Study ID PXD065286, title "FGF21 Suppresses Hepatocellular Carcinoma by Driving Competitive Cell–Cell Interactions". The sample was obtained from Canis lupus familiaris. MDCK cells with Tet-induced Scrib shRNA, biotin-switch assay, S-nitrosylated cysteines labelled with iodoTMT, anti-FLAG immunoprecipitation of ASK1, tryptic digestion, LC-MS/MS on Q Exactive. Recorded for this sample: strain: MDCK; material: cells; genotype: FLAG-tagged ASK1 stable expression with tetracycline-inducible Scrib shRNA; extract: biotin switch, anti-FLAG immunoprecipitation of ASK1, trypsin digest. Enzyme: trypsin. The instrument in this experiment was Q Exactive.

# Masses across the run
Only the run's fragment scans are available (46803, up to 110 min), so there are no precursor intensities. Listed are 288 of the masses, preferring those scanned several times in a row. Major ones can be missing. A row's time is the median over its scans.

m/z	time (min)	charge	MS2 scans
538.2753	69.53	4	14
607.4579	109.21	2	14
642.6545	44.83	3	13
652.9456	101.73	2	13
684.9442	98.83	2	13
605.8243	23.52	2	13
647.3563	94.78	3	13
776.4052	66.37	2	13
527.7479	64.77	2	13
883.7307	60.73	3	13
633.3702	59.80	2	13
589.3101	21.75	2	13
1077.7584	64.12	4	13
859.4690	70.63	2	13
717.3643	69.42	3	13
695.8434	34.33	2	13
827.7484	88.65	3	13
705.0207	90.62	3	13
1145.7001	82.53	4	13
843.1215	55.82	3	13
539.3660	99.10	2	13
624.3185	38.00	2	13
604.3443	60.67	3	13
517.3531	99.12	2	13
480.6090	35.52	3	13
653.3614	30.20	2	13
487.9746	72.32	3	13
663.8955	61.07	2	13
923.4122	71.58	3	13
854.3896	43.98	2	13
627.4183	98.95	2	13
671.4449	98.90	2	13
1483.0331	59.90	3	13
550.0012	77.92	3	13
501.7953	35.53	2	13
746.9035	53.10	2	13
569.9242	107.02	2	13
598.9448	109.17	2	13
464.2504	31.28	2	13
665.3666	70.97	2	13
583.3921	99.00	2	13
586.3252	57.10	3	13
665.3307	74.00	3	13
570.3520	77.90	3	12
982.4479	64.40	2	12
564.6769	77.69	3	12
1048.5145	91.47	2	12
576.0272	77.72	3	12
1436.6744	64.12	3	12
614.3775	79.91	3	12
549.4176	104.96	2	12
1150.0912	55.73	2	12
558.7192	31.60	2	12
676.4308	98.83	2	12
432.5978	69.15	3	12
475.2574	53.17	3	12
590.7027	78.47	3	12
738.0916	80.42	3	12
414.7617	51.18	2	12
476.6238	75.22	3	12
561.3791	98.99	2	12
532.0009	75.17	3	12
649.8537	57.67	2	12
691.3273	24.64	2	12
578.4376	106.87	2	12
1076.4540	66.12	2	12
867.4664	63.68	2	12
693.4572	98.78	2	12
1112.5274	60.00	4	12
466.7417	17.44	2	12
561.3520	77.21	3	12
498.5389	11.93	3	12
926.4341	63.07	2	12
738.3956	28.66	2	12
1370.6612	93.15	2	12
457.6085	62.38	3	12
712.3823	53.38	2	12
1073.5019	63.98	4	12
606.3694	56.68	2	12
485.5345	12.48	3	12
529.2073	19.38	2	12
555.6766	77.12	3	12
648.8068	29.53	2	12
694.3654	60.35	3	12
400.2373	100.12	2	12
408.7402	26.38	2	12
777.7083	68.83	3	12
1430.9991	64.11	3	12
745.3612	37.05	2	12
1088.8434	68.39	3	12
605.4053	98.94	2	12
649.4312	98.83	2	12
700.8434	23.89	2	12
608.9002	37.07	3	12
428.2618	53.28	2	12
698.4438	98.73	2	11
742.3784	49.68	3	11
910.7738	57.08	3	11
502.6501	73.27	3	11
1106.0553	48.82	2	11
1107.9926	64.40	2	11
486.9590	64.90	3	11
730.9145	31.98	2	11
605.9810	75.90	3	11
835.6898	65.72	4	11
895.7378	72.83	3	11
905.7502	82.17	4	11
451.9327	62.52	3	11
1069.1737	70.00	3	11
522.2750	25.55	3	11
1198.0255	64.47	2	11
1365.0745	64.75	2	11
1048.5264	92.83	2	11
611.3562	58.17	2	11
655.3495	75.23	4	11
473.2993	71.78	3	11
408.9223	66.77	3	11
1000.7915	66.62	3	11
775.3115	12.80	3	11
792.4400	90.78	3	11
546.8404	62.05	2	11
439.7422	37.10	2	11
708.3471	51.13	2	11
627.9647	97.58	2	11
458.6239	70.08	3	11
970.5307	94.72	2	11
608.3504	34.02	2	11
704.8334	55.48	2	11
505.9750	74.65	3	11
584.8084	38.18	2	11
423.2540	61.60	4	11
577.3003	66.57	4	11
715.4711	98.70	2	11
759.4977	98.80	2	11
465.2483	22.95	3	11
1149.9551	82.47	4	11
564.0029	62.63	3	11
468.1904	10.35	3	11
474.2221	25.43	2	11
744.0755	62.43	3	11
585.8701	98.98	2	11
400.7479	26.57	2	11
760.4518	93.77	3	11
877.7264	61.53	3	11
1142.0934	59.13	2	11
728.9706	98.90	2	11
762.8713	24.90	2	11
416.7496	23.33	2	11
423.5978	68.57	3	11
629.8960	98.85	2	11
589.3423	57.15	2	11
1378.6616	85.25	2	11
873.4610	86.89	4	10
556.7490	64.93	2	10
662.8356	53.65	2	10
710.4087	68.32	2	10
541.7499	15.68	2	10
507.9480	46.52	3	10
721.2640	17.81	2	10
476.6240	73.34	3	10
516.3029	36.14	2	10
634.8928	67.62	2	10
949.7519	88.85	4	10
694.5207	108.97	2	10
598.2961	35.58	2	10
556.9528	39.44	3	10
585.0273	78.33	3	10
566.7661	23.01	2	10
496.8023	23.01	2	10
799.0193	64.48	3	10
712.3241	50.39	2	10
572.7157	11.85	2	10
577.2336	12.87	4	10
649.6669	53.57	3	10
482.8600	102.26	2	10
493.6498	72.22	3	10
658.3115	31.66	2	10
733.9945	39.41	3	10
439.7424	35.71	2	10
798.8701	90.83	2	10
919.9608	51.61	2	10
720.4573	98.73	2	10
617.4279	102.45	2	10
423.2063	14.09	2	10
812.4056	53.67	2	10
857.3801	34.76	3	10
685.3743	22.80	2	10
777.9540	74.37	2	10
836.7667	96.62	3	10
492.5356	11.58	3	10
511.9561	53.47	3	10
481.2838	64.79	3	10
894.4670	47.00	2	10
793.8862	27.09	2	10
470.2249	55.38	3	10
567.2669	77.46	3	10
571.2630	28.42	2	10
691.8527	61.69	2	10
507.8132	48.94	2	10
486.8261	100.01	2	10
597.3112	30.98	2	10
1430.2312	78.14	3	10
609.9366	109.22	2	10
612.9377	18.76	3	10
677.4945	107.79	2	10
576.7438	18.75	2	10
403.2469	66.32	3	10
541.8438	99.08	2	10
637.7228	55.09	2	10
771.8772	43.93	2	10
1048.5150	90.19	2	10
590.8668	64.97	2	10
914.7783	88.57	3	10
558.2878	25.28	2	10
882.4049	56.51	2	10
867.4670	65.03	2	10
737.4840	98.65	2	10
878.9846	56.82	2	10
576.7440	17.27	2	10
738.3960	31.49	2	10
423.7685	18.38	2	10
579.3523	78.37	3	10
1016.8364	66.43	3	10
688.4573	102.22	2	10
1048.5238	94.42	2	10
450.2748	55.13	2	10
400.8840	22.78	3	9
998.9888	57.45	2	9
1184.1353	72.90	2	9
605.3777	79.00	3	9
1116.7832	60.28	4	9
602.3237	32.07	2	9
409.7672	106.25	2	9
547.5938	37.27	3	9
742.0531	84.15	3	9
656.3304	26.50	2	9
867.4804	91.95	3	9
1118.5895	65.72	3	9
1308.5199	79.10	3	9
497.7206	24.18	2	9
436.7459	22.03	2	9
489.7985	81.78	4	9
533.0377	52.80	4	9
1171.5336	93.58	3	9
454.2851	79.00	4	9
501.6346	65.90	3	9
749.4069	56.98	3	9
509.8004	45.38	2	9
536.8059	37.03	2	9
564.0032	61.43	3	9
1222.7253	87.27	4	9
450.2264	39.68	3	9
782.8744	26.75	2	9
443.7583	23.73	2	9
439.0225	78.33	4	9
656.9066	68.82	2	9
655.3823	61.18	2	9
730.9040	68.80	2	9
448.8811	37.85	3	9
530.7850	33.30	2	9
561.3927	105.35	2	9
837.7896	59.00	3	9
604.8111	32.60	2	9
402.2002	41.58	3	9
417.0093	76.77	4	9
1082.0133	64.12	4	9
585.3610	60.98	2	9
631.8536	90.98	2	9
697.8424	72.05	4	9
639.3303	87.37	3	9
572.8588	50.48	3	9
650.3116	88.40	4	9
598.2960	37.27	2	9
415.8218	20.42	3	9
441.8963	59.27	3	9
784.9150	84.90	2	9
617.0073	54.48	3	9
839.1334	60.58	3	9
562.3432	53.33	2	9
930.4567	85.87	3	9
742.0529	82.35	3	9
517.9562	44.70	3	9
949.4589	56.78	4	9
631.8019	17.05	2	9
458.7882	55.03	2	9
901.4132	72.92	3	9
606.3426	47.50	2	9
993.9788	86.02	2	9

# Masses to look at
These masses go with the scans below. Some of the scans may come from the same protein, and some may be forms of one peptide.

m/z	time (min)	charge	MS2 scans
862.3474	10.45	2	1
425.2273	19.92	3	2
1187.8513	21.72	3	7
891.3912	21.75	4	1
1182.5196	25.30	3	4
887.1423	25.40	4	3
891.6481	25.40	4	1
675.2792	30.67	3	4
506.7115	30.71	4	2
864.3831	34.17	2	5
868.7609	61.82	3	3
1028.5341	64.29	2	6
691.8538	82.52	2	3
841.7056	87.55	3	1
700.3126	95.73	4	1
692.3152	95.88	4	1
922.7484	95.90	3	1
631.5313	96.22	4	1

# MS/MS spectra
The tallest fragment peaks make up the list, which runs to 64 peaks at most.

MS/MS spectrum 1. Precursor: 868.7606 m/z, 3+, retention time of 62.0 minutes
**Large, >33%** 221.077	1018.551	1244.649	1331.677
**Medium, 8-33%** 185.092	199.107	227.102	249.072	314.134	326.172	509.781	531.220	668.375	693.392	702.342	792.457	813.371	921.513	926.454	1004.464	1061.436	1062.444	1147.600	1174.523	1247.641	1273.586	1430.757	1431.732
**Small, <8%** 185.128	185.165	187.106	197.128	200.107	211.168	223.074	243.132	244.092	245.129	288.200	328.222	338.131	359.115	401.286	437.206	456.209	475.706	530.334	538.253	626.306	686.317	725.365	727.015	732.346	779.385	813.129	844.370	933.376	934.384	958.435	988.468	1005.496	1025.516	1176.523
Possible identities:
1) C[+45.9877]VDGKGPTEQLVSPEPEVYEILR (0.90)
Source protein: Protein phosphatase 1B (PPM1B, A0A8C0N3R5)
Matched peaks:
* 185.092 = int SP
* 187.106 = int VS
* 199.107 = int PT
* 221.077 = a2
* 227.102 = int PE
* 243.132 = int EI
* 249.072 = b2
* 288.200 = y2
* 314.134 = int SPE
* 326.172 = int PEV
* 401.286 = y3
* 456.209 = int PTEQ
* 509.781 = y8²⁺
* 530.334 = y4
* 531.220 = b10²⁺
* 693.392 = y5
* 792.457 = y6
* 921.513 = y7
* 933.376 = b9
* 934.384 = b9 13C
* 1018.551 = y8
* 1061.436 = b10
* 1062.444 = b10 13C
* 1147.600 = y9
* 1174.523 = b11
* 1244.649 = y10
* 1273.586 = b12
* 1331.677 = y11
* 1430.757 = y12

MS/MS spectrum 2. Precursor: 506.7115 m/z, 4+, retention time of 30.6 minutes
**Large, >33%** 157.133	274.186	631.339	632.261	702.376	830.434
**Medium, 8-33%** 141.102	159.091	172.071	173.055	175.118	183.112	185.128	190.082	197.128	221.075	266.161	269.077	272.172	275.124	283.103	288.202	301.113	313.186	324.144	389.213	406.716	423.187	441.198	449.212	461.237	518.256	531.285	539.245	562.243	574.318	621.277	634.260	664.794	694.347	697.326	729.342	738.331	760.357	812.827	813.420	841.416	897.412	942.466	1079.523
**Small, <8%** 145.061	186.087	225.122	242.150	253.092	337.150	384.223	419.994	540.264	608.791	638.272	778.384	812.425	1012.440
Possible identities:
1) N[+0.9840]GQVC[+45.9877]FSTQDHKPC[+45.9877]NPR (0.75)
2) NGQ[+0.9840]VC[+45.9877]FSTQDHKPC[+45.9877]NPR (0.10)
The peaks do not settle the modification site.
Source protein: Protein phosphatase 1B (PPM1B, A0A8C0N3R5)
Matched peaks for the first candidate:
* 145.061 = a2
* 173.055 = b2
* 175.118 = y1
* 272.172 = y2
* 283.103 = b3-H2O
* 301.113 = b3
* 449.212 = y7²⁺
* 562.243 = y9-NH3²⁺
* 621.277 = y10²⁺
* 632.261 = y5
* 664.794 = y11²⁺
* 738.331 = y12²⁺
* 760.357 = y6
* 812.827 = y13²⁺
* 897.412 = y7
* 1012.440 = y8

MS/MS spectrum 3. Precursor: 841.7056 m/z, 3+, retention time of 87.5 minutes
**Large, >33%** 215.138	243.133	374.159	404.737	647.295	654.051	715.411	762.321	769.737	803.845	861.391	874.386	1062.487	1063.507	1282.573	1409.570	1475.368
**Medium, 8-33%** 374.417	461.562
Possible identities:
1) LEVSDDLENVC[+45.9877]NWVVDTC[+45.9877]LHK (0.90)
Source protein: Protein phosphatase 1B (PPM1B, A0A8C0N3R5)
Matched peaks:
* 215.138 = a2
* 243.133 = b2
* 647.295 = y5
* 762.321 = y6
* 861.391 = y7
* 1409.570 = y11

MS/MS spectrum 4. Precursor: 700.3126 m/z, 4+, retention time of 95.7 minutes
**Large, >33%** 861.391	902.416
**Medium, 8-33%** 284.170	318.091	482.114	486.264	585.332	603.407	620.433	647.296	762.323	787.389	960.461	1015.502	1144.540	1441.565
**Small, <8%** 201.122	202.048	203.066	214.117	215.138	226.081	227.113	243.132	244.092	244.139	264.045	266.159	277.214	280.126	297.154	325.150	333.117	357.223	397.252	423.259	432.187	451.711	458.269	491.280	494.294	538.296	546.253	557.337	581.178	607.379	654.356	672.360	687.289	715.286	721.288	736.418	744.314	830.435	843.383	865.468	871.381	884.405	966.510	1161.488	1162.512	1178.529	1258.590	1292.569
Possible identities:
1) SRLEVSDDLENVC[+45.9877]NW[+31.9898]VVDTC[+45.9877]LHK (0.40)
Source protein: Protein phosphatase 1B (PPM1B, A0A8C0N3R5), if the peptide is right
Matched peaks:
* 203.066 = int SD
* 214.117 = int NV
* 215.138 = int LE-CO
* 226.081 = int EN-H2O
* 227.113 = b2-NH3
* 243.132 = int LE
* 244.092 = int EN
* 244.139 = b2
* 264.045 = int C[+45.9877]N
* 266.159 = y2-H2O
* 284.170 = y2
* 318.091 = int SDD
* 333.117 = int NW[+31.9898]
* 357.223 = b3
* 397.252 = y3
* 432.187 = int NW[+31.9898]V
* 451.711 = b8²⁺
* 458.269 = a4
* 482.114 = int C[+45.9877]NW[+31.9898]
* 486.264 = b4
* 546.253 = y4
* 557.337 = a5
* 581.178 = int VC[+45.9877]NW[+31.9898]
* 585.332 = b5
* 647.296 = y5
* 654.356 = b6-H2O
* 672.360 = b6
* 721.288 = y11²⁺
* 744.314 = y6-H2O
* 762.323 = y6
* 787.389 = b7
* 843.383 = y7-H2O
* 861.391 = y7
* 884.405 = b8-H2O
* 902.416 = b8
* 960.461 = y8
* 1015.502 = b9
* 1144.540 = b10
* 1178.529 = y9
* 1258.590 = b11
* 1292.569 = y10
* 1441.565 = y11

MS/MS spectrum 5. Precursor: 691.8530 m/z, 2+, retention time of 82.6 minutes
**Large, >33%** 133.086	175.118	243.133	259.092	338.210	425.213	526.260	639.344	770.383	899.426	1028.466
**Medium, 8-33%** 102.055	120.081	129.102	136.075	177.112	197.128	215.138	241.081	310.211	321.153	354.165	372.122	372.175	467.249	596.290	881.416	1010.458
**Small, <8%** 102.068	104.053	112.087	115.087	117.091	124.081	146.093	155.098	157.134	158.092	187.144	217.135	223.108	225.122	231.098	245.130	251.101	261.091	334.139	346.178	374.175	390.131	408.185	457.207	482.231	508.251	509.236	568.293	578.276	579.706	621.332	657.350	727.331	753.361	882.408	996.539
Possible identities:
1) QLLEEMLTSYR (0.99)
Source protein: Protein phosphatase 1B (PPM1B, A0A8C0N3R5)
Matched peaks:
* 102.055 = imm(E)
* 104.053 = imm(M)
* 112.087 = imm(R-NH3)
* 136.075 = imm(Y)
* 158.092 = y1-NH3
* 175.118 = y1
* 187.144 = int LT-CO
* 197.128 = int LT-H2O
* 215.138 = int LT
* 217.135 = int ML-CO
* 223.108 = int SY-CO
* 225.122 = b2-NH3
* 231.098 = int EE-CO
* 241.081 = int EE-H2O
* 243.133 = int LE
* 245.130 = int ML
* 251.101 = int SY
* 259.092 = int EE
* 261.091 = int EM
* 321.153 = y2-NH3
* 338.210 = b3-NH3
* 346.178 = int MLT
* 354.165 = int LEE-H2O
* 372.122 = int EEM-H2O
* 372.175 = int LEE
* 374.175 = int EML
* 390.131 = int EEM
* 408.185 = y3-NH3
* 425.213 = y3
* 467.249 = b4-NH3
* 508.251 = y4-H2O
* 509.236 = y4-NH3
* 526.260 = y4
* 596.290 = b5-NH3
* 621.332 = y5-H2O
* 639.344 = y5
* 727.331 = b6-NH3
* 753.361 = y6-NH3
* 770.383 = y6
* 881.416 = y7-H2O
* 882.408 = y7-NH3
* 899.426 = y7
* 1010.458 = y8-H2O
* 1028.466 = y8

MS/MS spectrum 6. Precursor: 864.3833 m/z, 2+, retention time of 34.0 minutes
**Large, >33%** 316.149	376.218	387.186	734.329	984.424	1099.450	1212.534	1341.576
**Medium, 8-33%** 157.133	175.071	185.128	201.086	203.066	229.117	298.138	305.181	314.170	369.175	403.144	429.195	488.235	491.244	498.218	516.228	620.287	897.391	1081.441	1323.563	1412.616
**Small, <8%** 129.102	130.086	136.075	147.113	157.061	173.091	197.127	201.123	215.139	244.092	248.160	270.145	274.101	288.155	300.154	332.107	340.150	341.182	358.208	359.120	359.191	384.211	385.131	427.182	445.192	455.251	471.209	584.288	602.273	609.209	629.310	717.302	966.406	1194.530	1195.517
Possible identities:
1) SDLAELDSYNEDAGTK (0.99)
Source protein: Protein phosphatase 1B (PPM1B, A0A8C0N3R5)
Matched peaks:
* 129.102 = y1-H2O
* 130.086 = y1-NH3
* 136.075 = imm(Y)
* 147.113 = y1
* 157.133 = int LA-CO
* 173.091 = int AE-CO
* 175.071 = a2
* 185.128 = int LA
* 201.086 = int AE
* 201.123 = int DL-CO
* 203.066 = b2
* 229.117 = int DL
* 244.092 = int NE
* 248.160 = y2
* 288.155 = a3
* 298.138 = b3-H2O
* 300.154 = int DLA
* 305.181 = y3
* 314.170 = int LAE
* 316.149 = b3
* 358.208 = y4-H2O
* 359.120 = int NED
* 359.191 = y4-NH3
* 369.175 = b4-H2O
* 376.218 = y4
* 387.186 = b4
* 429.195 = int DLAE
* 445.192 = int ELDS
* 488.235 = a5
* 491.244 = y5
* 498.218 = b5-H2O
* 516.228 = b5
* 602.273 = y6-H2O
* 620.287 = y6
* 629.310 = b6
* 717.302 = y7-NH3
* 734.329 = y7
* 897.391 = y8
* 966.406 = y9-H2O
* 984.424 = y9
* 1081.441 = y10-H2O
* 1099.450 = y10
* 1194.530 = y11-H2O
* 1195.517 = y11-NH3
* 1212.534 = y11
* 1323.563 = y12-H2O
* 1341.576 = y12
* 1412.616 = y13

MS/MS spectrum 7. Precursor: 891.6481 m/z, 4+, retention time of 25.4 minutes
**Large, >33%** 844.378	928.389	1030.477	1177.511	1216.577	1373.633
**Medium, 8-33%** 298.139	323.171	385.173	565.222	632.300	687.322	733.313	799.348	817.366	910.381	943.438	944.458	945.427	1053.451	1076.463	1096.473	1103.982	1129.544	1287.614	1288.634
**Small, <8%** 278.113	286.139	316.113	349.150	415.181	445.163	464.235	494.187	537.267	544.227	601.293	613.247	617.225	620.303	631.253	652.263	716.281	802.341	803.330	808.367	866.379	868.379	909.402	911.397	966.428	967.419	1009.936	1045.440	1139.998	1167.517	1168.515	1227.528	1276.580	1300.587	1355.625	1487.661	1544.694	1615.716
Possible identities:
1) VEGEESPAEP(ox)AATATSSNSDAGNPVTMQESHTESK isolated at M+2 (0.90)
Source protein: Protein phosphatase 1B (PPM1B, A0A8C0N3R5)
Matched peaks:
* 286.139 = b3
* 298.139 = int PAE
* 316.113 = int EGE
* 385.173 = int ESPA
* 415.181 = b4
* 464.235 = y4
* 544.227 = b5
* 601.293 = y5
* 613.247 = b6-H2O
* 631.253 = b6
* 687.322 = y12²⁺
* 799.348 = b8
* 808.367 = y15²⁺
* 817.366 = y7
* 909.402 = y17²⁺
* 910.381 = b9-H2O
* 928.389 = b9
* 945.427 = y8
* 966.428 = y18²⁺
* 1009.936 = y19²⁺
* 1053.451 = y20²⁺
* 1076.463 = y9
* 1103.982 = y21²⁺
* 1177.511 = y10
* 1276.580 = y11
* 1355.625 = y12-H2O
* 1373.633 = y12
* 1487.661 = y13
* 1544.694 = y14
* 1615.716 = y15

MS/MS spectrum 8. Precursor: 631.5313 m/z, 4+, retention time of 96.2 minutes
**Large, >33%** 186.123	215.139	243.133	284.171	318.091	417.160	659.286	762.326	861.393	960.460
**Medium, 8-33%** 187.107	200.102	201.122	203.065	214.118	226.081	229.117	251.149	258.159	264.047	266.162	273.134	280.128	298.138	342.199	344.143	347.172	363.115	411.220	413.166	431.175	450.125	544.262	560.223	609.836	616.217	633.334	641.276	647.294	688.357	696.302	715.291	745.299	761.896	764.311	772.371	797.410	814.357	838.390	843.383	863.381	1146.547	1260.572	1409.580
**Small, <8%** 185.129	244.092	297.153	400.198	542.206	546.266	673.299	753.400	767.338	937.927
The same neutral mass as scan 3, at another charge, but 9 min later. Recurring here: scan 3's b2, y5, y6, y7 and y11.
Possible identities:
1) LEVSDDLENVC[+45.9877]NWVVDTC[+45.9877]LHK (0.90)
Source protein: Protein phosphatase 1B (PPM1B, A0A8C0N3R5)
Matched peaks:
* 186.123 = int NV-CO
* 187.107 = int VS
* 201.122 = int EV-CO
* 203.065 = int SD
* 214.118 = int NV
* 215.139 = a2
* 226.081 = int EN-H2O
* 229.117 = int EV
* 243.133 = b2
* 244.092 = int EN
* 251.149 = int LH
* 264.047 = int C[+45.9877]N
* 266.162 = y2-H2O
* 284.171 = y2
* 318.091 = int SDD
* 342.199 = b3
* 344.143 = int DDL
* 363.115 = int NVC[+45.9877]
* 400.198 = int NWV
* 411.220 = b4-H2O
* 417.160 = int VSDD
* 431.175 = int EVSD
* 450.125 = int C[+45.9877]NW
* 544.262 = b5
* 641.276 = b6-H2O
* 647.294 = y5
* 659.286 = b6
* 745.299 = y6-NH3
* 762.326 = y6
* 772.371 = b7
* 843.383 = y7-H2O
* 861.393 = y7
* 960.460 = y8
* 1146.547 = y9
* 1260.572 = y10
* 1409.580 = y11

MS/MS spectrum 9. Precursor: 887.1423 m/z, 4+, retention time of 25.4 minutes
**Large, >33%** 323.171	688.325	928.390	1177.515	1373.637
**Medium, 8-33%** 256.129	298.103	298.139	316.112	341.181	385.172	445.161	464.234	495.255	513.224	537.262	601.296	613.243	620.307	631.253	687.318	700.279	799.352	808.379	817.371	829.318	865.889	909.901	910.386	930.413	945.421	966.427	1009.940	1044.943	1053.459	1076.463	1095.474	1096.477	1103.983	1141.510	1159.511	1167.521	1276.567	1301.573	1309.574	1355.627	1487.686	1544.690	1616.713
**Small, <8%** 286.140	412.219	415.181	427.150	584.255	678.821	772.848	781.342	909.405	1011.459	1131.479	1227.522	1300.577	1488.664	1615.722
Possible identities:
1) VEGEESPAEPAATATSSNSDAGNPVTMQESHTESK (0.99)
Source protein: Protein phosphatase 1B (PPM1B, A0A8C0N3R5)
Matched peaks:
* 256.129 = int SPA
* 286.140 = b3
* 298.103 = int EGE-H2O
* 298.139 = int PAE
* 316.112 = int EGE
* 341.181 = int PAAT
* 385.172 = int ESPA
* 412.219 = int NPVT
* 415.181 = b4
* 464.234 = y4
* 601.296 = y5
* 613.243 = b6-H2O
* 631.253 = b6
* 678.821 = y12-NH3²⁺
* 687.318 = y12²⁺
* 688.325 = y6
* 772.848 = y14²⁺
* 781.342 = b8-H2O
* 799.352 = b8
* 808.379 = y15²⁺
* 817.371 = y7
* 865.889 = y16²⁺
* 909.405 = y17²⁺
* 909.901 = y17²⁺ 13C
* 910.386 = b9-H2O
* 928.390 = b9
* 945.421 = y8
* 966.427 = y18²⁺
* 1009.940 = y19²⁺
* 1044.943 = y20-NH3²⁺
* 1053.459 = y20²⁺
* 1076.463 = y9
* 1095.474 = y21-NH3²⁺
* 1096.477 = b11
* 1103.983 = y21²⁺
* 1159.511 = y10-H2O
* 1167.521 = b12
* 1177.515 = y10
* 1276.567 = y11
* 1300.577 = y26-H2O²⁺
* 1309.574 = y26²⁺
* 1355.627 = y12-H2O
* 1373.637 = y12
* 1487.686 = y13
* 1544.690 = y14
* 1615.722 = y15
* 1616.713 = y15 13C

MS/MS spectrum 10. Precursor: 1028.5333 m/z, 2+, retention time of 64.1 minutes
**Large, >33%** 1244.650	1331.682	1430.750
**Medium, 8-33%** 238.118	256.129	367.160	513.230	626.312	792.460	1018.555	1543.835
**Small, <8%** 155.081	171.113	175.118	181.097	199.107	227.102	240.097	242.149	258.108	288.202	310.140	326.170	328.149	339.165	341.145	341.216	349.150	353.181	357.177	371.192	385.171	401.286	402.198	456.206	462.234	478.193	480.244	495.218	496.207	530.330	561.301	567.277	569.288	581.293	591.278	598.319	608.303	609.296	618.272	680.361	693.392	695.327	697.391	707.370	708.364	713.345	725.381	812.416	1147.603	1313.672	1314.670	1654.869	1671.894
Against scan 1, the neutral mass is about 548.21 Da lighter. Recurring here: that scan's y4, y5, y6, y8, y9, y10, y11 and y12. Moved by the same mass: scan 1's b9 to 385.171 (b4 here), b10 to 513.230 (b5 here), b11 to 626.312 (b6 here), b12 to 725.381 (b7 here).
Possible identities:
1) GPTEQLVSPEPEVYEILR (0.99)
Source protein: Protein phosphatase 1B (PPM1B, A0A8C0N3R5)
Matched peaks:
* 155.081 = b2
* 171.113 = int PT-CO
* 175.118 = y1
* 181.097 = int PT-H2O
* 199.107 = int PT
* 227.102 = int PE
* 238.118 = b3-H2O
* 240.097 = int EQ-H2O
* 242.149 = int QL
* 256.129 = b3
* 258.108 = int EQ
* 288.202 = y2
* 310.140 = int PTE-H2O
* 326.170 = int PEV
* 328.149 = int PTE
* 341.216 = int QLV
* 353.181 = int EQL-H2O
* 357.177 = a4
* 367.160 = b4-H2O
* 371.192 = int EQL
* 385.171 = b4
* 401.286 = y3
* 456.206 = int PTEQ
* 495.218 = b5-H2O
* 496.207 = b5-NH3
* 513.230 = b5
* 530.330 = y4
* 598.319 = a6
* 608.303 = b6-H2O
* 618.272 = int PEVYE
* 626.312 = b6
* 693.392 = y5
* 697.391 = a7
* 707.370 = b7-H2O
* 725.381 = b7
* 792.460 = y6
* 812.416 = b8
* 1018.555 = y8
* 1147.603 = y9
* 1244.650 = y10
* 1313.672 = y11-H2O
* 1314.670 = y11-H2O 13C
* 1331.682 = y11
* 1430.750 = y12
* 1543.835 = y13
* 1654.869 = y14-NH3
* 1671.894 = y14

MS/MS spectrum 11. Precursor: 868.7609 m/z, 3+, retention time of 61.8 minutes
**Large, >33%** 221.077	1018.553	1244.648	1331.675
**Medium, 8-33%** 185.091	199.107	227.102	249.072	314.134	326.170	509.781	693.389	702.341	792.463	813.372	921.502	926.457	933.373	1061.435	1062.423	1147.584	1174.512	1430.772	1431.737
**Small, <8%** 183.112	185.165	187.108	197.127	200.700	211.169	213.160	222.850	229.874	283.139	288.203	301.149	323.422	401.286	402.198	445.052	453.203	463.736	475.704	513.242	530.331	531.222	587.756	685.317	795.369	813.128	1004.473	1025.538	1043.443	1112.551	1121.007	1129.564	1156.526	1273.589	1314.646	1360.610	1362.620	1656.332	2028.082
The same precursor as scan 1 and at about the same time. The peaks in common include scan 1's y6, y7, y8, y8²⁺, y9, y10, y11 and y12.
Possible identities:
1) C[+45.9877]VDGKGPTEQLVSPEPEVYEILR (0.90)
Source protein: Protein phosphatase 1B (PPM1B, A0A8C0N3R5)
Matched peaks:
* 185.091 = int SP
* 185.165 = int LV-CO
* 187.108 = int VS
* 199.107 = int PT
* 213.160 = int LV
* 221.077 = a2
* 227.102 = int PE
* 249.072 = b2
* 288.203 = y2
* 301.149 = int DGK
* 314.134 = int SPE
* 326.170 = int PEV
* 401.286 = y3
* 509.781 = y8²⁺
* 530.331 = y4
* 531.222 = b10²⁺
* 587.756 = b11²⁺
* 693.389 = y5
* 792.463 = y6
* 921.502 = y7
* 933.373 = b9
* 1018.553 = y8
* 1043.443 = b10-H2O
* 1061.435 = b10
* 1147.584 = y9
* 1156.526 = b11-H2O
* 1174.512 = b11
* 1244.648 = y10
* 1273.589 = b12
* 1314.646 = y11-NH3
* 1331.675 = y11
* 1360.610 = b13
* 1430.772 = y12

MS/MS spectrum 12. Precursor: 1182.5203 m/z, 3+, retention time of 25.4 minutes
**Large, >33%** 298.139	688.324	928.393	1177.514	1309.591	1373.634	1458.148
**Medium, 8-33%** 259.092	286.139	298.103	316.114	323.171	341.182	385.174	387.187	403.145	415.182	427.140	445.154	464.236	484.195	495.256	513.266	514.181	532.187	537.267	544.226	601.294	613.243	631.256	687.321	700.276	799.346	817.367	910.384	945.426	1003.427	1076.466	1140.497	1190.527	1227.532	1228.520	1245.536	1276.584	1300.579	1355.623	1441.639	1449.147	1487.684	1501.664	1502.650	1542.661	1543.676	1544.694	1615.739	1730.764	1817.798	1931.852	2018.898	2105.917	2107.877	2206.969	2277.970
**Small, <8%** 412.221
Same neutral mass as scan 9, at another charge and at about the same time. Shared peaks include scan 9's y10, y11, y12, y12²⁺, y13, y14, y15 and y26²⁺.
Possible identities:
1) VEGEESPAEPAATATSSNSDAGNPVTMQESHTESK (0.99)
Source protein: Protein phosphatase 1B (PPM1B, A0A8C0N3R5)
Matched peaks:
* 259.092 = int EE
* 286.139 = b3
* 298.103 = int EGE-H2O
* 298.139 = int PAE
* 316.114 = int EGE
* 341.182 = int PAAT
* 385.174 = int ESPA
* 387.187 = a4
* 403.145 = int GEES
* 412.221 = int NPVT
* 415.182 = b4
* 445.154 = int EGEE
* 464.236 = y4
* 513.266 = int PAATAT
* 537.267 = int PAEPAA
* 544.226 = b5
* 601.294 = y5
* 613.243 = b6-H2O
* 631.256 = b6
* 687.321 = y12²⁺
* 688.324 = y6
* 799.346 = b8
* 817.367 = y7
* 910.384 = b9-H2O
* 928.393 = b9
* 945.426 = y8
* 1076.466 = y9
* 1177.514 = y10
* 1276.584 = y11
* 1300.579 = y26-H2O²⁺
* 1309.591 = y26²⁺
* 1355.623 = y12-H2O
* 1373.634 = y12
* 1449.147 = y29-H2O²⁺
* 1458.148 = y29²⁺
* 1487.684 = y13
* 1501.664 = y30²⁺
* 1544.694 = y14
* 1615.739 = y15
* 1730.764 = y16
* 1817.798 = y17
* 1931.852 = y18
* 2105.917 = y20
* 2206.969 = y21
* 2277.970 = y22

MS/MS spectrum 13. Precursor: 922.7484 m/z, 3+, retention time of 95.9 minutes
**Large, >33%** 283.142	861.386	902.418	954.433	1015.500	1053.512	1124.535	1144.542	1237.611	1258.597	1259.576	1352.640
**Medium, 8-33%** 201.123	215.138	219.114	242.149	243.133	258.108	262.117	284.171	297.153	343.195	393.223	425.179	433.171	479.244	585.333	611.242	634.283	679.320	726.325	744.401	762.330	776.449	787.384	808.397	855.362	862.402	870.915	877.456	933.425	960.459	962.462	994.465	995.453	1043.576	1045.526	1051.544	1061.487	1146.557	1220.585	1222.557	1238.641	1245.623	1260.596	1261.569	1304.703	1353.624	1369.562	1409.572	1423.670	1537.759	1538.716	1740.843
Against scan 8, the neutral mass is about 243.13 Da heavier. The peaks in common include that scan's y2, y6, y7, y8, y9, y10 and y11. Moved by the same mass: that scan's b3 to 585.333 (b5 here), b5 to 787.384 (b7 here), b6 to 902.418 (b8 here), b7 to 1015.500 (b9 here).
Possible identities:
1) SRLEVSDDLENVC[+45.9877]NWVVDTC[+45.9877]LHK (0.90)
Source protein: Protein phosphatase 1B (PPM1B, A0A8C0N3R5)
Matched peaks:
* 284.171 = y2
* 585.333 = b5
* 679.320 = b12²⁺
* 762.330 = y6
* 787.384 = b7
* 861.386 = y7
* 902.418 = b8
* 960.459 = y8
* 994.465 = b17-NH3²⁺
* 1015.500 = b9
* 1144.542 = b10
* 1146.557 = y9
* 1258.597 = b11
* 1260.596 = y10
* 1409.572 = y11

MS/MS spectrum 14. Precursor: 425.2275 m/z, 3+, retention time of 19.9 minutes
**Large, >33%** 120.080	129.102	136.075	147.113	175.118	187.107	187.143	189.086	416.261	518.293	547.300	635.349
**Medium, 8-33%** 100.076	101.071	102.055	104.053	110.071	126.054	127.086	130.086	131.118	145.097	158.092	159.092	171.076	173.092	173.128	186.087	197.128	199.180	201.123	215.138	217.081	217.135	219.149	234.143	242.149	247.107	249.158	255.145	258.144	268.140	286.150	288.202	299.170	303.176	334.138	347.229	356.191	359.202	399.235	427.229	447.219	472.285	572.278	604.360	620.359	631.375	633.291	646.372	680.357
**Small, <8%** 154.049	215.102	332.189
Possible identities:
1) IQNAGGSVMIQR (0.99)
Source protein: Protein phosphatase 1B (PPM1B, A0A8C0N3R5)
Matched peaks:
* 101.071 = imm(Q)
* 104.053 = imm(M)
* 158.092 = y1-NH3
* 175.118 = y1
* 186.087 = int AGG
* 242.149 = b2
* 286.150 = y2-NH3
* 303.176 = y2
* 356.191 = b3
* 399.235 = y3-NH3
* 416.261 = y3
* 427.229 = b4
* 547.300 = y4
* 572.278 = y11-NH3²⁺
* 646.372 = y5

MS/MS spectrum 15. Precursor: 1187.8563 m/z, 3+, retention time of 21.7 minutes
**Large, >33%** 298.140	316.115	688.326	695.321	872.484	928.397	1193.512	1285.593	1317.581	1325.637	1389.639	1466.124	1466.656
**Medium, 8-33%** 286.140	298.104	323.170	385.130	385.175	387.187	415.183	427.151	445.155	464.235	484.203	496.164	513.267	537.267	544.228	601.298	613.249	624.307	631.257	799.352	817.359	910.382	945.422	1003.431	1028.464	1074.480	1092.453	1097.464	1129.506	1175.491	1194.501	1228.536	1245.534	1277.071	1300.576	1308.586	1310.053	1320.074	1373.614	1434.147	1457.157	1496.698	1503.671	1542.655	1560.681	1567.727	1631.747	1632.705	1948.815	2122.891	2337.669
Against scan 9, the neutral mass is about 16.01 Da heavier. Shared peaks include scan 9's b6, b8, b9, y4, y5, y6, y7 and y8. Moved by the same mass, divided by the ion's charge: that scan's y9 to 1092.453, y10 to 1193.512, y12 to 1389.639, y12²⁺ to 695.321, y13 to 1503.671.
Possible identities:
1) VEGEESPAEPAATATSSNSDAGNPVTM(ox)QESHTESK (0.99)
Source protein: Protein phosphatase 1B (PPM1B, A0A8C0N3R5)
Matched peaks:
* 286.140 = b3
* 298.104 = int EGE-H2O
* 298.140 = int PAE
* 316.115 = int EGE
* 387.187 = a4
* 415.183 = b4
* 445.155 = int EGEE
* 464.235 = y4
* 513.267 = int PAATAT
* 537.267 = int PAEPAA
* 544.228 = b5
* 601.298 = y5
* 613.249 = b6-H2O
* 631.257 = b6
* 688.326 = y6
* 695.321 = y12²⁺
* 799.352 = b8
* 817.359 = y7
* 910.382 = b9-H2O
* 928.397 = b9
* 945.422 = y8
* 1028.464 = y9-CH4SO
* 1092.453 = y9
* 1129.506 = y10-CH4SO
* 1175.491 = y10-H2O
* 1193.512 = y10
* 1308.586 = y26-H2O²⁺
* 1317.581 = y26²⁺
* 1325.637 = y12-CH4SO
* 1373.614 = y27-NH3²⁺
* 1389.639 = y12
* 1434.147 = y29-CH4SO²⁺
* 1457.157 = y29-H2O²⁺
* 1466.124 = y29²⁺
* 1496.698 = y14-CH4SO
* 1503.671 = y13
* 1542.655 = y14-H2O
* 1560.681 = y14
* 1567.727 = y15-CH4SO
* 1631.747 = y15

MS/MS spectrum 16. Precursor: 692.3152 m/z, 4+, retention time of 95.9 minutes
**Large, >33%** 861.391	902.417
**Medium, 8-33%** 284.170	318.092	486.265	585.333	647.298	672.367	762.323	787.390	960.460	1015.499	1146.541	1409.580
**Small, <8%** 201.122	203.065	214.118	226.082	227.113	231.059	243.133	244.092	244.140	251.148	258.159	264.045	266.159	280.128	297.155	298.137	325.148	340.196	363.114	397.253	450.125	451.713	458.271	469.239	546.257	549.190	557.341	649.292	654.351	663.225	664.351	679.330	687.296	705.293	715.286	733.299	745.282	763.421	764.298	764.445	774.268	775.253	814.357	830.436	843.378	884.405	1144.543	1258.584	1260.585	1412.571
The same neutral mass as scan 13, in a different charge state and at about the same time. The peaks in common include scan 13's b12²⁺, y2, y6, y7, y8, y9, y10 and y11.
Possible identities:
1) SRLEVSDDLENVC[+45.9877]NWVVDTC[+45.9877]LHK (0.90)
Source protein: Protein phosphatase 1B (PPM1B, A0A8C0N3R5)
Matched peaks:
* 203.065 = int SD
* 214.118 = int NV
* 226.082 = int EN-H2O
* 227.113 = b2-NH3
* 231.059 = int DD
* 243.133 = int LE
* 244.092 = int EN
* 244.140 = b2
* 251.148 = int LH
* 264.045 = int C[+45.9877]N
* 266.159 = y2-H2O
* 284.170 = y2
* 318.092 = int SDD
* 340.196 = b3-NH3
* 363.114 = int NVC[+45.9877]
* 397.253 = y3
* 450.125 = int C[+45.9877]NW
* 451.713 = b8²⁺
* 458.271 = a4
* 469.239 = b4-NH3
* 486.265 = b4
* 549.190 = int VC[+45.9877]NW
* 557.341 = a5
* 585.333 = b5
* 647.298 = y5
* 654.351 = b6-H2O
* 672.367 = b6
* 679.330 = b12²⁺
* 705.293 = y11²⁺
* 762.323 = y6
* 787.390 = b7
* 843.378 = y7-H2O
* 861.391 = y7
* 884.405 = b8-H2O
* 902.417 = b8
* 960.460 = y8
* 1015.499 = b9
* 1144.543 = b10
* 1146.541 = y9
* 1258.584 = b11
* 1260.585 = y10
* 1409.580 = y11

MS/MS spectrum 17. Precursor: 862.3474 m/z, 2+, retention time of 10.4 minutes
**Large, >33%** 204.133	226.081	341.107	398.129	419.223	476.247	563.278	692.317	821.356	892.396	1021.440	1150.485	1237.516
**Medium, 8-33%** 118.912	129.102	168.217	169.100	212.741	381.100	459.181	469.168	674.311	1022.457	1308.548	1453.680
Possible identities:
1) ENDGASEEAEESGSQGK (0.99)
Source protein: Protein phosphatase 1B (PPM1B, A0A8C0N3R5)
Matched peaks:
* 129.102 = y1-H2O
* 204.133 = y2
* 226.081 = b2-H2O
* 341.107 = b3-H2O
* 398.129 = b4-H2O
* 419.223 = y4
* 469.168 = b5-H2O
* 476.247 = y5
* 563.278 = y6
* 674.311 = y7-H2O
* 692.317 = y7
* 821.356 = y8
* 892.396 = y9
* 1021.440 = y10
* 1150.485 = y11
* 1237.516 = y12
* 1308.548 = y13

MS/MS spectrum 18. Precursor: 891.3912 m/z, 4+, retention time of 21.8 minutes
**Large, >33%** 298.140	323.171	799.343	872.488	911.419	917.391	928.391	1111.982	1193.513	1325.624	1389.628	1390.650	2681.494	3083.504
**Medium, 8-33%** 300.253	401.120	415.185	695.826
Possible identities:
1) VEGEESPAEPAATATSSNSDAGNPVTM(ox)QESHTESK isolated at M+1 (0.60)
Source protein: Protein phosphatase 1B (PPM1B, A0A8C0N3R5), if the peptide is right
Matched peaks:
* 298.140 = int PAE
* 415.185 = b4
* 799.343 = b8
* 917.391 = y17²⁺
* 928.391 = b9
* 1111.982 = y21²⁺
* 1193.513 = y10
* 1389.628 = y12

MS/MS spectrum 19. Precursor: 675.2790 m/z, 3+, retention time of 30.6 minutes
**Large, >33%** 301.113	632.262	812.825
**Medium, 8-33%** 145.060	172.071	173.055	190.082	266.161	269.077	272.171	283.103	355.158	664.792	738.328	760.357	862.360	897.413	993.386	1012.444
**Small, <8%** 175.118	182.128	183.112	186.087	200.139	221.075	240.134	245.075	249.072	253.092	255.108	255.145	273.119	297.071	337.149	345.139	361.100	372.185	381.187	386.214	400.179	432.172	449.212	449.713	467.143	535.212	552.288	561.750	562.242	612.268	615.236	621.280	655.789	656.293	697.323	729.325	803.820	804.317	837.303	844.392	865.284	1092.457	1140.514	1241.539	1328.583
Possible identities:
1) N[+0.9840]GQVC[+45.9877]FSTQDHKPC[+45.9877]NPR (0.80)
2) NGQ[+0.9840]VC[+45.9877]FSTQDHKPC[+45.9877]NPR (0.10)
The peaks do not settle the modification site.
Source protein: Protein phosphatase 1B (PPM1B, A0A8C0N3R5)
Matched peaks for the first candidate:
* 145.060 = a2
* 173.055 = b2
* 175.118 = y1
* 186.087 = int GQ
* 221.075 = int VC[+45.9877]-CO
* 249.072 = int VC[+45.9877]
* 253.092 = int DH
* 255.145 = y2-NH3
* 266.161 = int HK
* 269.077 = int C[+45.9877]F-CO
* 272.171 = y2
* 273.119 = a3
* 283.103 = b3-H2O
* 297.071 = int C[+45.9877]F
* 301.113 = b3
* 345.139 = int TQD
* 361.100 = int PC[+45.9877]N
* 372.185 = a4
* 381.187 = int DHK
* 386.214 = y3
* 400.179 = b4
* 432.172 = int STQD
* 449.212 = y7²⁺
* 535.212 = y4
* 561.750 = y9-H2O²⁺
* 562.242 = y9-NH3²⁺
* 612.268 = y10-H2O²⁺
* 615.236 = y5-NH3
* 621.280 = y10²⁺
* 632.262 = y5
* 655.789 = y11-H2O²⁺
* 656.293 = y11-H2O²⁺ 13C
* 664.792 = y11²⁺
* 729.325 = y12-H2O²⁺
* 738.328 = y12²⁺
* 760.357 = y6
* 803.820 = y13-H2O²⁺
* 804.317 = y13-NH3²⁺
* 812.825 = y13²⁺
* 862.360 = y14²⁺
* 897.413 = y7
* 1012.444 = y8
* 1241.539 = y10
* 1328.583 = y11

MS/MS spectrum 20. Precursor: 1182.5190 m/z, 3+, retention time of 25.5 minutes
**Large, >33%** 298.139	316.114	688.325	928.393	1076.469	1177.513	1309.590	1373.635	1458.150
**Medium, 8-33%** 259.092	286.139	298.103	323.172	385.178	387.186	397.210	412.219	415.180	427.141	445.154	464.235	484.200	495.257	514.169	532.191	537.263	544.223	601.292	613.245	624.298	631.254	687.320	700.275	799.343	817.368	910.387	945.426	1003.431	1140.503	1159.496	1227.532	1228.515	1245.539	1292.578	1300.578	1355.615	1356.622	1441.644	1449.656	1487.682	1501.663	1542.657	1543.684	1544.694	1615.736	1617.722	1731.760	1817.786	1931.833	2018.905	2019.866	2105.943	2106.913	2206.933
The same precursor as scan 12 and at about the same time. The peaks in common include that scan's y14, y15, y17, y18, y21, y26²⁺, y29²⁺ and y30²⁺.
Possible identities:
1) VEGEESPAEPAATATSSNSDAGNPVTMQESHTESK (0.99)
Source protein: Protein phosphatase 1B (PPM1B, A0A8C0N3R5)
Matched peaks:
* 259.092 = int EE
* 286.139 = b3
* 298.103 = int EGE-H2O
* 298.139 = int PAE
* 316.114 = int EGE
* 387.186 = a4
* 412.219 = int NPVT
* 415.180 = b4
* 445.154 = int EGEE
* 464.235 = y4
* 537.263 = int PAEPAA
* 544.223 = b5
* 601.292 = y5
* 613.245 = b6-H2O
* 631.254 = b6
* 687.320 = y12²⁺
* 688.325 = y6
* 799.343 = b8
* 817.368 = y7
* 928.393 = b9
* 945.426 = y8
* 1076.469 = y9
* 1159.496 = y10-H2O
* 1177.513 = y10
* 1300.578 = y26-H2O²⁺
* 1309.590 = y26²⁺
* 1355.615 = y12-H2O
* 1356.622 = y12-H2O 13C
* 1373.635 = y12
* 1458.150 = y29²⁺
* 1487.682 = y13
* 1501.663 = y30²⁺
* 1544.694 = y14
* 1615.736 = y15
* 1817.786 = y17
* 1931.833 = y18
* 2206.933 = y21

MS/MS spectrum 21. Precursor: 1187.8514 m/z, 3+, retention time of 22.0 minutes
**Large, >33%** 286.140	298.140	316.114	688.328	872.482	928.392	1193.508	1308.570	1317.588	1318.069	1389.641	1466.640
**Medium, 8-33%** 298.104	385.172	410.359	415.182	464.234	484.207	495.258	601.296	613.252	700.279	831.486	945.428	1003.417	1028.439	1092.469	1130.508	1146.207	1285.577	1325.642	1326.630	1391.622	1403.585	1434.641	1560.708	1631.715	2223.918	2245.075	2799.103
Same precursor as scan 15 and at about the same time. Shared peaks include that scan's y6, y8, y9, y10, y12, y14, y15 and y26²⁺.
Possible identities:
1) VEGEESPAEPAATATSSNSDAGNPVTM(ox)QESHTESK (0.90)
Source protein: Protein phosphatase 1B (PPM1B, A0A8C0N3R5)
Matched peaks:
* 286.140 = b3
* 298.104 = int EGE-H2O
* 298.140 = int PAE
* 316.114 = int EGE
* 385.172 = int ESPA
* 415.182 = b4
* 464.234 = y4
* 601.296 = y5
* 613.252 = b6-H2O
* 688.328 = y6
* 928.392 = b9
* 945.428 = y8
* 1092.469 = y9
* 1193.508 = y10
* 1308.570 = y26-H2O²⁺
* 1317.588 = y26²⁺
* 1325.642 = y12-CH4SO
* 1389.641 = y12
* 1560.708 = y14
* 1631.715 = y15

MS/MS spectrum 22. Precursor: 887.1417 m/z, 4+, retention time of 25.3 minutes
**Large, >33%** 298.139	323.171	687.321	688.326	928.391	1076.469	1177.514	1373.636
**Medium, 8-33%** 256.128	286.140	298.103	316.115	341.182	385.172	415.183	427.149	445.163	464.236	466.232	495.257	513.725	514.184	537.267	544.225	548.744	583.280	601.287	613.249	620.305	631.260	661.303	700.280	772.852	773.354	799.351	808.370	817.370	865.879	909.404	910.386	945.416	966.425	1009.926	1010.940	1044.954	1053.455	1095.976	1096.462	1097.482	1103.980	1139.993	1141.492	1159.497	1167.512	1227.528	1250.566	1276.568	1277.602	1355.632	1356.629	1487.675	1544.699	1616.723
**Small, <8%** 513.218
The same neutral mass as scan 12, at another charge and at about the same time. The peaks in common include that scan's y8, y9, y10, y11, y12, y12²⁺, y13 and y14.
Possible identities:
1) VEGEESPAEPAATATSSNSDAGNPVTMQESHTESK (0.99)
Source protein: Protein phosphatase 1B (PPM1B, A0A8C0N3R5)
Matched peaks:
* 256.128 = int SPA
* 286.140 = b3
* 298.103 = int EGE-H2O
* 298.139 = int PAE
* 316.115 = int EGE
* 341.182 = int PAAT
* 385.172 = int ESPA
* 415.183 = b4
* 464.236 = y4
* 466.232 = int PAEPA
* 537.267 = int PAEPAA
* 544.225 = b5
* 583.280 = y5-H2O
* 601.287 = y5
* 613.249 = b6-H2O
* 631.260 = b6
* 687.321 = y12²⁺
* 688.326 = y6
* 772.852 = y14²⁺
* 773.354 = y14²⁺ 13C
* 799.351 = b8
* 808.370 = y15²⁺
* 817.370 = y7
* 865.879 = y16²⁺
* 909.404 = y17²⁺
* 910.386 = b9-H2O
* 928.391 = b9
* 945.416 = y8
* 966.425 = y18²⁺
* 1009.926 = y19²⁺
* 1044.954 = y20-NH3²⁺
* 1053.455 = y20²⁺
* 1076.469 = y9
* 1096.462 = b11
* 1103.980 = y21²⁺
* 1159.497 = y10-H2O
* 1167.512 = b12
* 1177.514 = y10
* 1250.566 = b13-H2O
* 1276.568 = y11
* 1355.632 = y12-H2O
* 1356.629 = y12-NH3
* 1373.636 = y12
* 1487.675 = y13
* 1544.699 = y14

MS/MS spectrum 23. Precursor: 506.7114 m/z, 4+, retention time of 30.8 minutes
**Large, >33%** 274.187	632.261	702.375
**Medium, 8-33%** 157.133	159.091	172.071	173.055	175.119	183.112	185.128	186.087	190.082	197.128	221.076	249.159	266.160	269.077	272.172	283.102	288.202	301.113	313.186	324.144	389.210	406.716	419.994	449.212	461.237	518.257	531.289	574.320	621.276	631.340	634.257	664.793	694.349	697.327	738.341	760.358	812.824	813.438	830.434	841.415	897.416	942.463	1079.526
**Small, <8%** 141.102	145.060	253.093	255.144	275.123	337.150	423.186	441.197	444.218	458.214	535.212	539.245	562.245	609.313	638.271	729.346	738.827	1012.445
Possible identities:
1) N[+0.9840]GQVC[+45.9877]FSTQDHKPC[+45.9877]NPR (0.80)
2) NGQ[+0.9840]VC[+45.9877]FSTQDHKPC[+45.9877]NPR (0.10)
The peaks do not settle the modification site.
Source protein: Protein phosphatase 1B (PPM1B, A0A8C0N3R5)
Matched peaks for the first candidate:
* 145.060 = a2
* 173.055 = b2
* 175.119 = y1
* 255.144 = y2-NH3
* 272.172 = y2
* 283.102 = b3-H2O
* 301.113 = b3
* 449.212 = y7²⁺
* 535.212 = y4
* 562.245 = y9-NH3²⁺
* 621.276 = y10²⁺
* 632.261 = y5
* 664.793 = y11²⁺
* 760.358 = y6
* 812.824 = y13²⁺
* 897.416 = y7
* 1012.445 = y8

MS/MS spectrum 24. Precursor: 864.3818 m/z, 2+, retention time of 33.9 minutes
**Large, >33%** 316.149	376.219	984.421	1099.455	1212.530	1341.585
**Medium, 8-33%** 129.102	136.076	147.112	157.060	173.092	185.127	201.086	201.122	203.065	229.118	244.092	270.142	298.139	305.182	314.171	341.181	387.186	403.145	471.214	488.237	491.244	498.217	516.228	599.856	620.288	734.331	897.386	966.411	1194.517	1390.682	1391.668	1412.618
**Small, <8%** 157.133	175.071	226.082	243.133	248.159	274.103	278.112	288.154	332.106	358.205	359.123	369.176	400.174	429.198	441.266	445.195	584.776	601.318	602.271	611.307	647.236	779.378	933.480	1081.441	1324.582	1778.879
Same precursor as scan 6 and at about the same time. The peaks in common include that scan's y6, y7, y8, y9, y10, y11, y12 and y13.
Possible identities:
1) SDLAELDSYNEDAGTK (0.99)
Source protein: Protein phosphatase 1B (PPM1B, A0A8C0N3R5)
Matched peaks:
* 129.102 = y1-H2O
* 136.076 = imm(Y)
* 147.112 = y1
* 157.133 = int LA-CO
* 173.092 = int AE-CO
* 175.071 = a2
* 185.127 = int LA
* 201.086 = int AE
* 201.122 = int DL-CO
* 203.065 = b2
* 226.082 = int NE-H2O
* 229.118 = int DL
* 243.133 = int EL
* 244.092 = int NE
* 248.159 = y2
* 278.112 = int YN
* 288.154 = a3
* 298.139 = b3-H2O
* 305.182 = y3
* 314.171 = int LAE
* 316.149 = b3
* 358.205 = y4-H2O
* 369.176 = b4-H2O
* 376.219 = y4
* 387.186 = b4
* 429.198 = int DLAE
* 488.237 = a5
* 491.244 = y5
* 498.217 = b5-H2O
* 516.228 = b5
* 602.271 = y6-H2O
* 611.307 = b6-H2O
* 620.288 = y6
* 734.331 = y7
* 897.386 = y8
* 966.411 = y9-H2O
* 984.421 = y9
* 1081.441 = y10-H2O
* 1099.455 = y10
* 1194.517 = y11-H2O
* 1212.530 = y11
* 1341.585 = y12
* 1412.618 = y13

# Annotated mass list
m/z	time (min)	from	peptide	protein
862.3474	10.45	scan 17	ENDGASEEAEESGSQGK	PPM1B
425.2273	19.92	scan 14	IQNAGGSVMIQR	PPM1B
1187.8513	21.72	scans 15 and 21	VEGEESPAEPAATATSSNSDAGNPVTM(ox)QESHTESK	PPM1B
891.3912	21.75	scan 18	VEGEESPAEPAATATSSNSDAGNPVTM(ox)QESHTESK isolated at M+1 (uncertain)	PPM1B, if the peptide is right
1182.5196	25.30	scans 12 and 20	VEGEESPAEPAATATSSNSDAGNPVTMQESHTESK	PPM1B
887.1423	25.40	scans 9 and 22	VEGEESPAEPAATATSSNSDAGNPVTMQESHTESK	PPM1B
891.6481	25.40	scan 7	VEGEESPAEP(ox)AATATSSNSDAGNPVTMQESHTESK isolated at M+2	PPM1B
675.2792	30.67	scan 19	N[+0.9840]GQVC[+45.9877]FSTQDHKPC[+45.9877]NPR (site uncertain)	PPM1B
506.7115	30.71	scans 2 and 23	N[+0.9840]GQVC[+45.9877]FSTQDHKPC[+45.9877]NPR (site uncertain)	PPM1B
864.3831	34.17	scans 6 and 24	SDLAELDSYNEDAGTK	PPM1B
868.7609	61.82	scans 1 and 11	C[+45.9877]VDGKGPTEQLVSPEPEVYEILR	PPM1B
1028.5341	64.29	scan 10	GPTEQLVSPEPEVYEILR	PPM1B
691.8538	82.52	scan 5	QLLEEMLTSYR	PPM1B
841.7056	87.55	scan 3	LEVSDDLENVC[+45.9877]NWVVDTC[+45.9877]LHK	PPM1B
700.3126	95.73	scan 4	SRLEVSDDLENVC[+45.9877]NW[+31.9898]VVDTC[+45.9877]LHK (only a guess)	PPM1B, if the peptide is right
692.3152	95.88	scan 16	SRLEVSDDLENVC[+45.9877]NWVVDTC[+45.9877]LHK	PPM1B
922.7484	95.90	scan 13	SRLEVSDDLENVC[+45.9877]NWVVDTC[+45.9877]LHK	PPM1B
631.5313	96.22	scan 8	LEVSDDLENVC[+45.9877]NWVVDTC[+45.9877]LHK	PPM1B

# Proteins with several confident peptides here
- Scans 1, 2, 3, 5, 6, 7, 8, 9, 10, 11, 12, 13, 14, 15, 16, 17, 19, 20, 21, 22, 23 and 24: 10 peptides of Protein phosphatase 1B (PPM1B, A0A8C0N3R5). These scans cover residues 159-175, 180-191, 209-231, 260-282, 375-391, 409-419 and 423-473 of its 479 residues. Scans 4 and 18 may belong here too.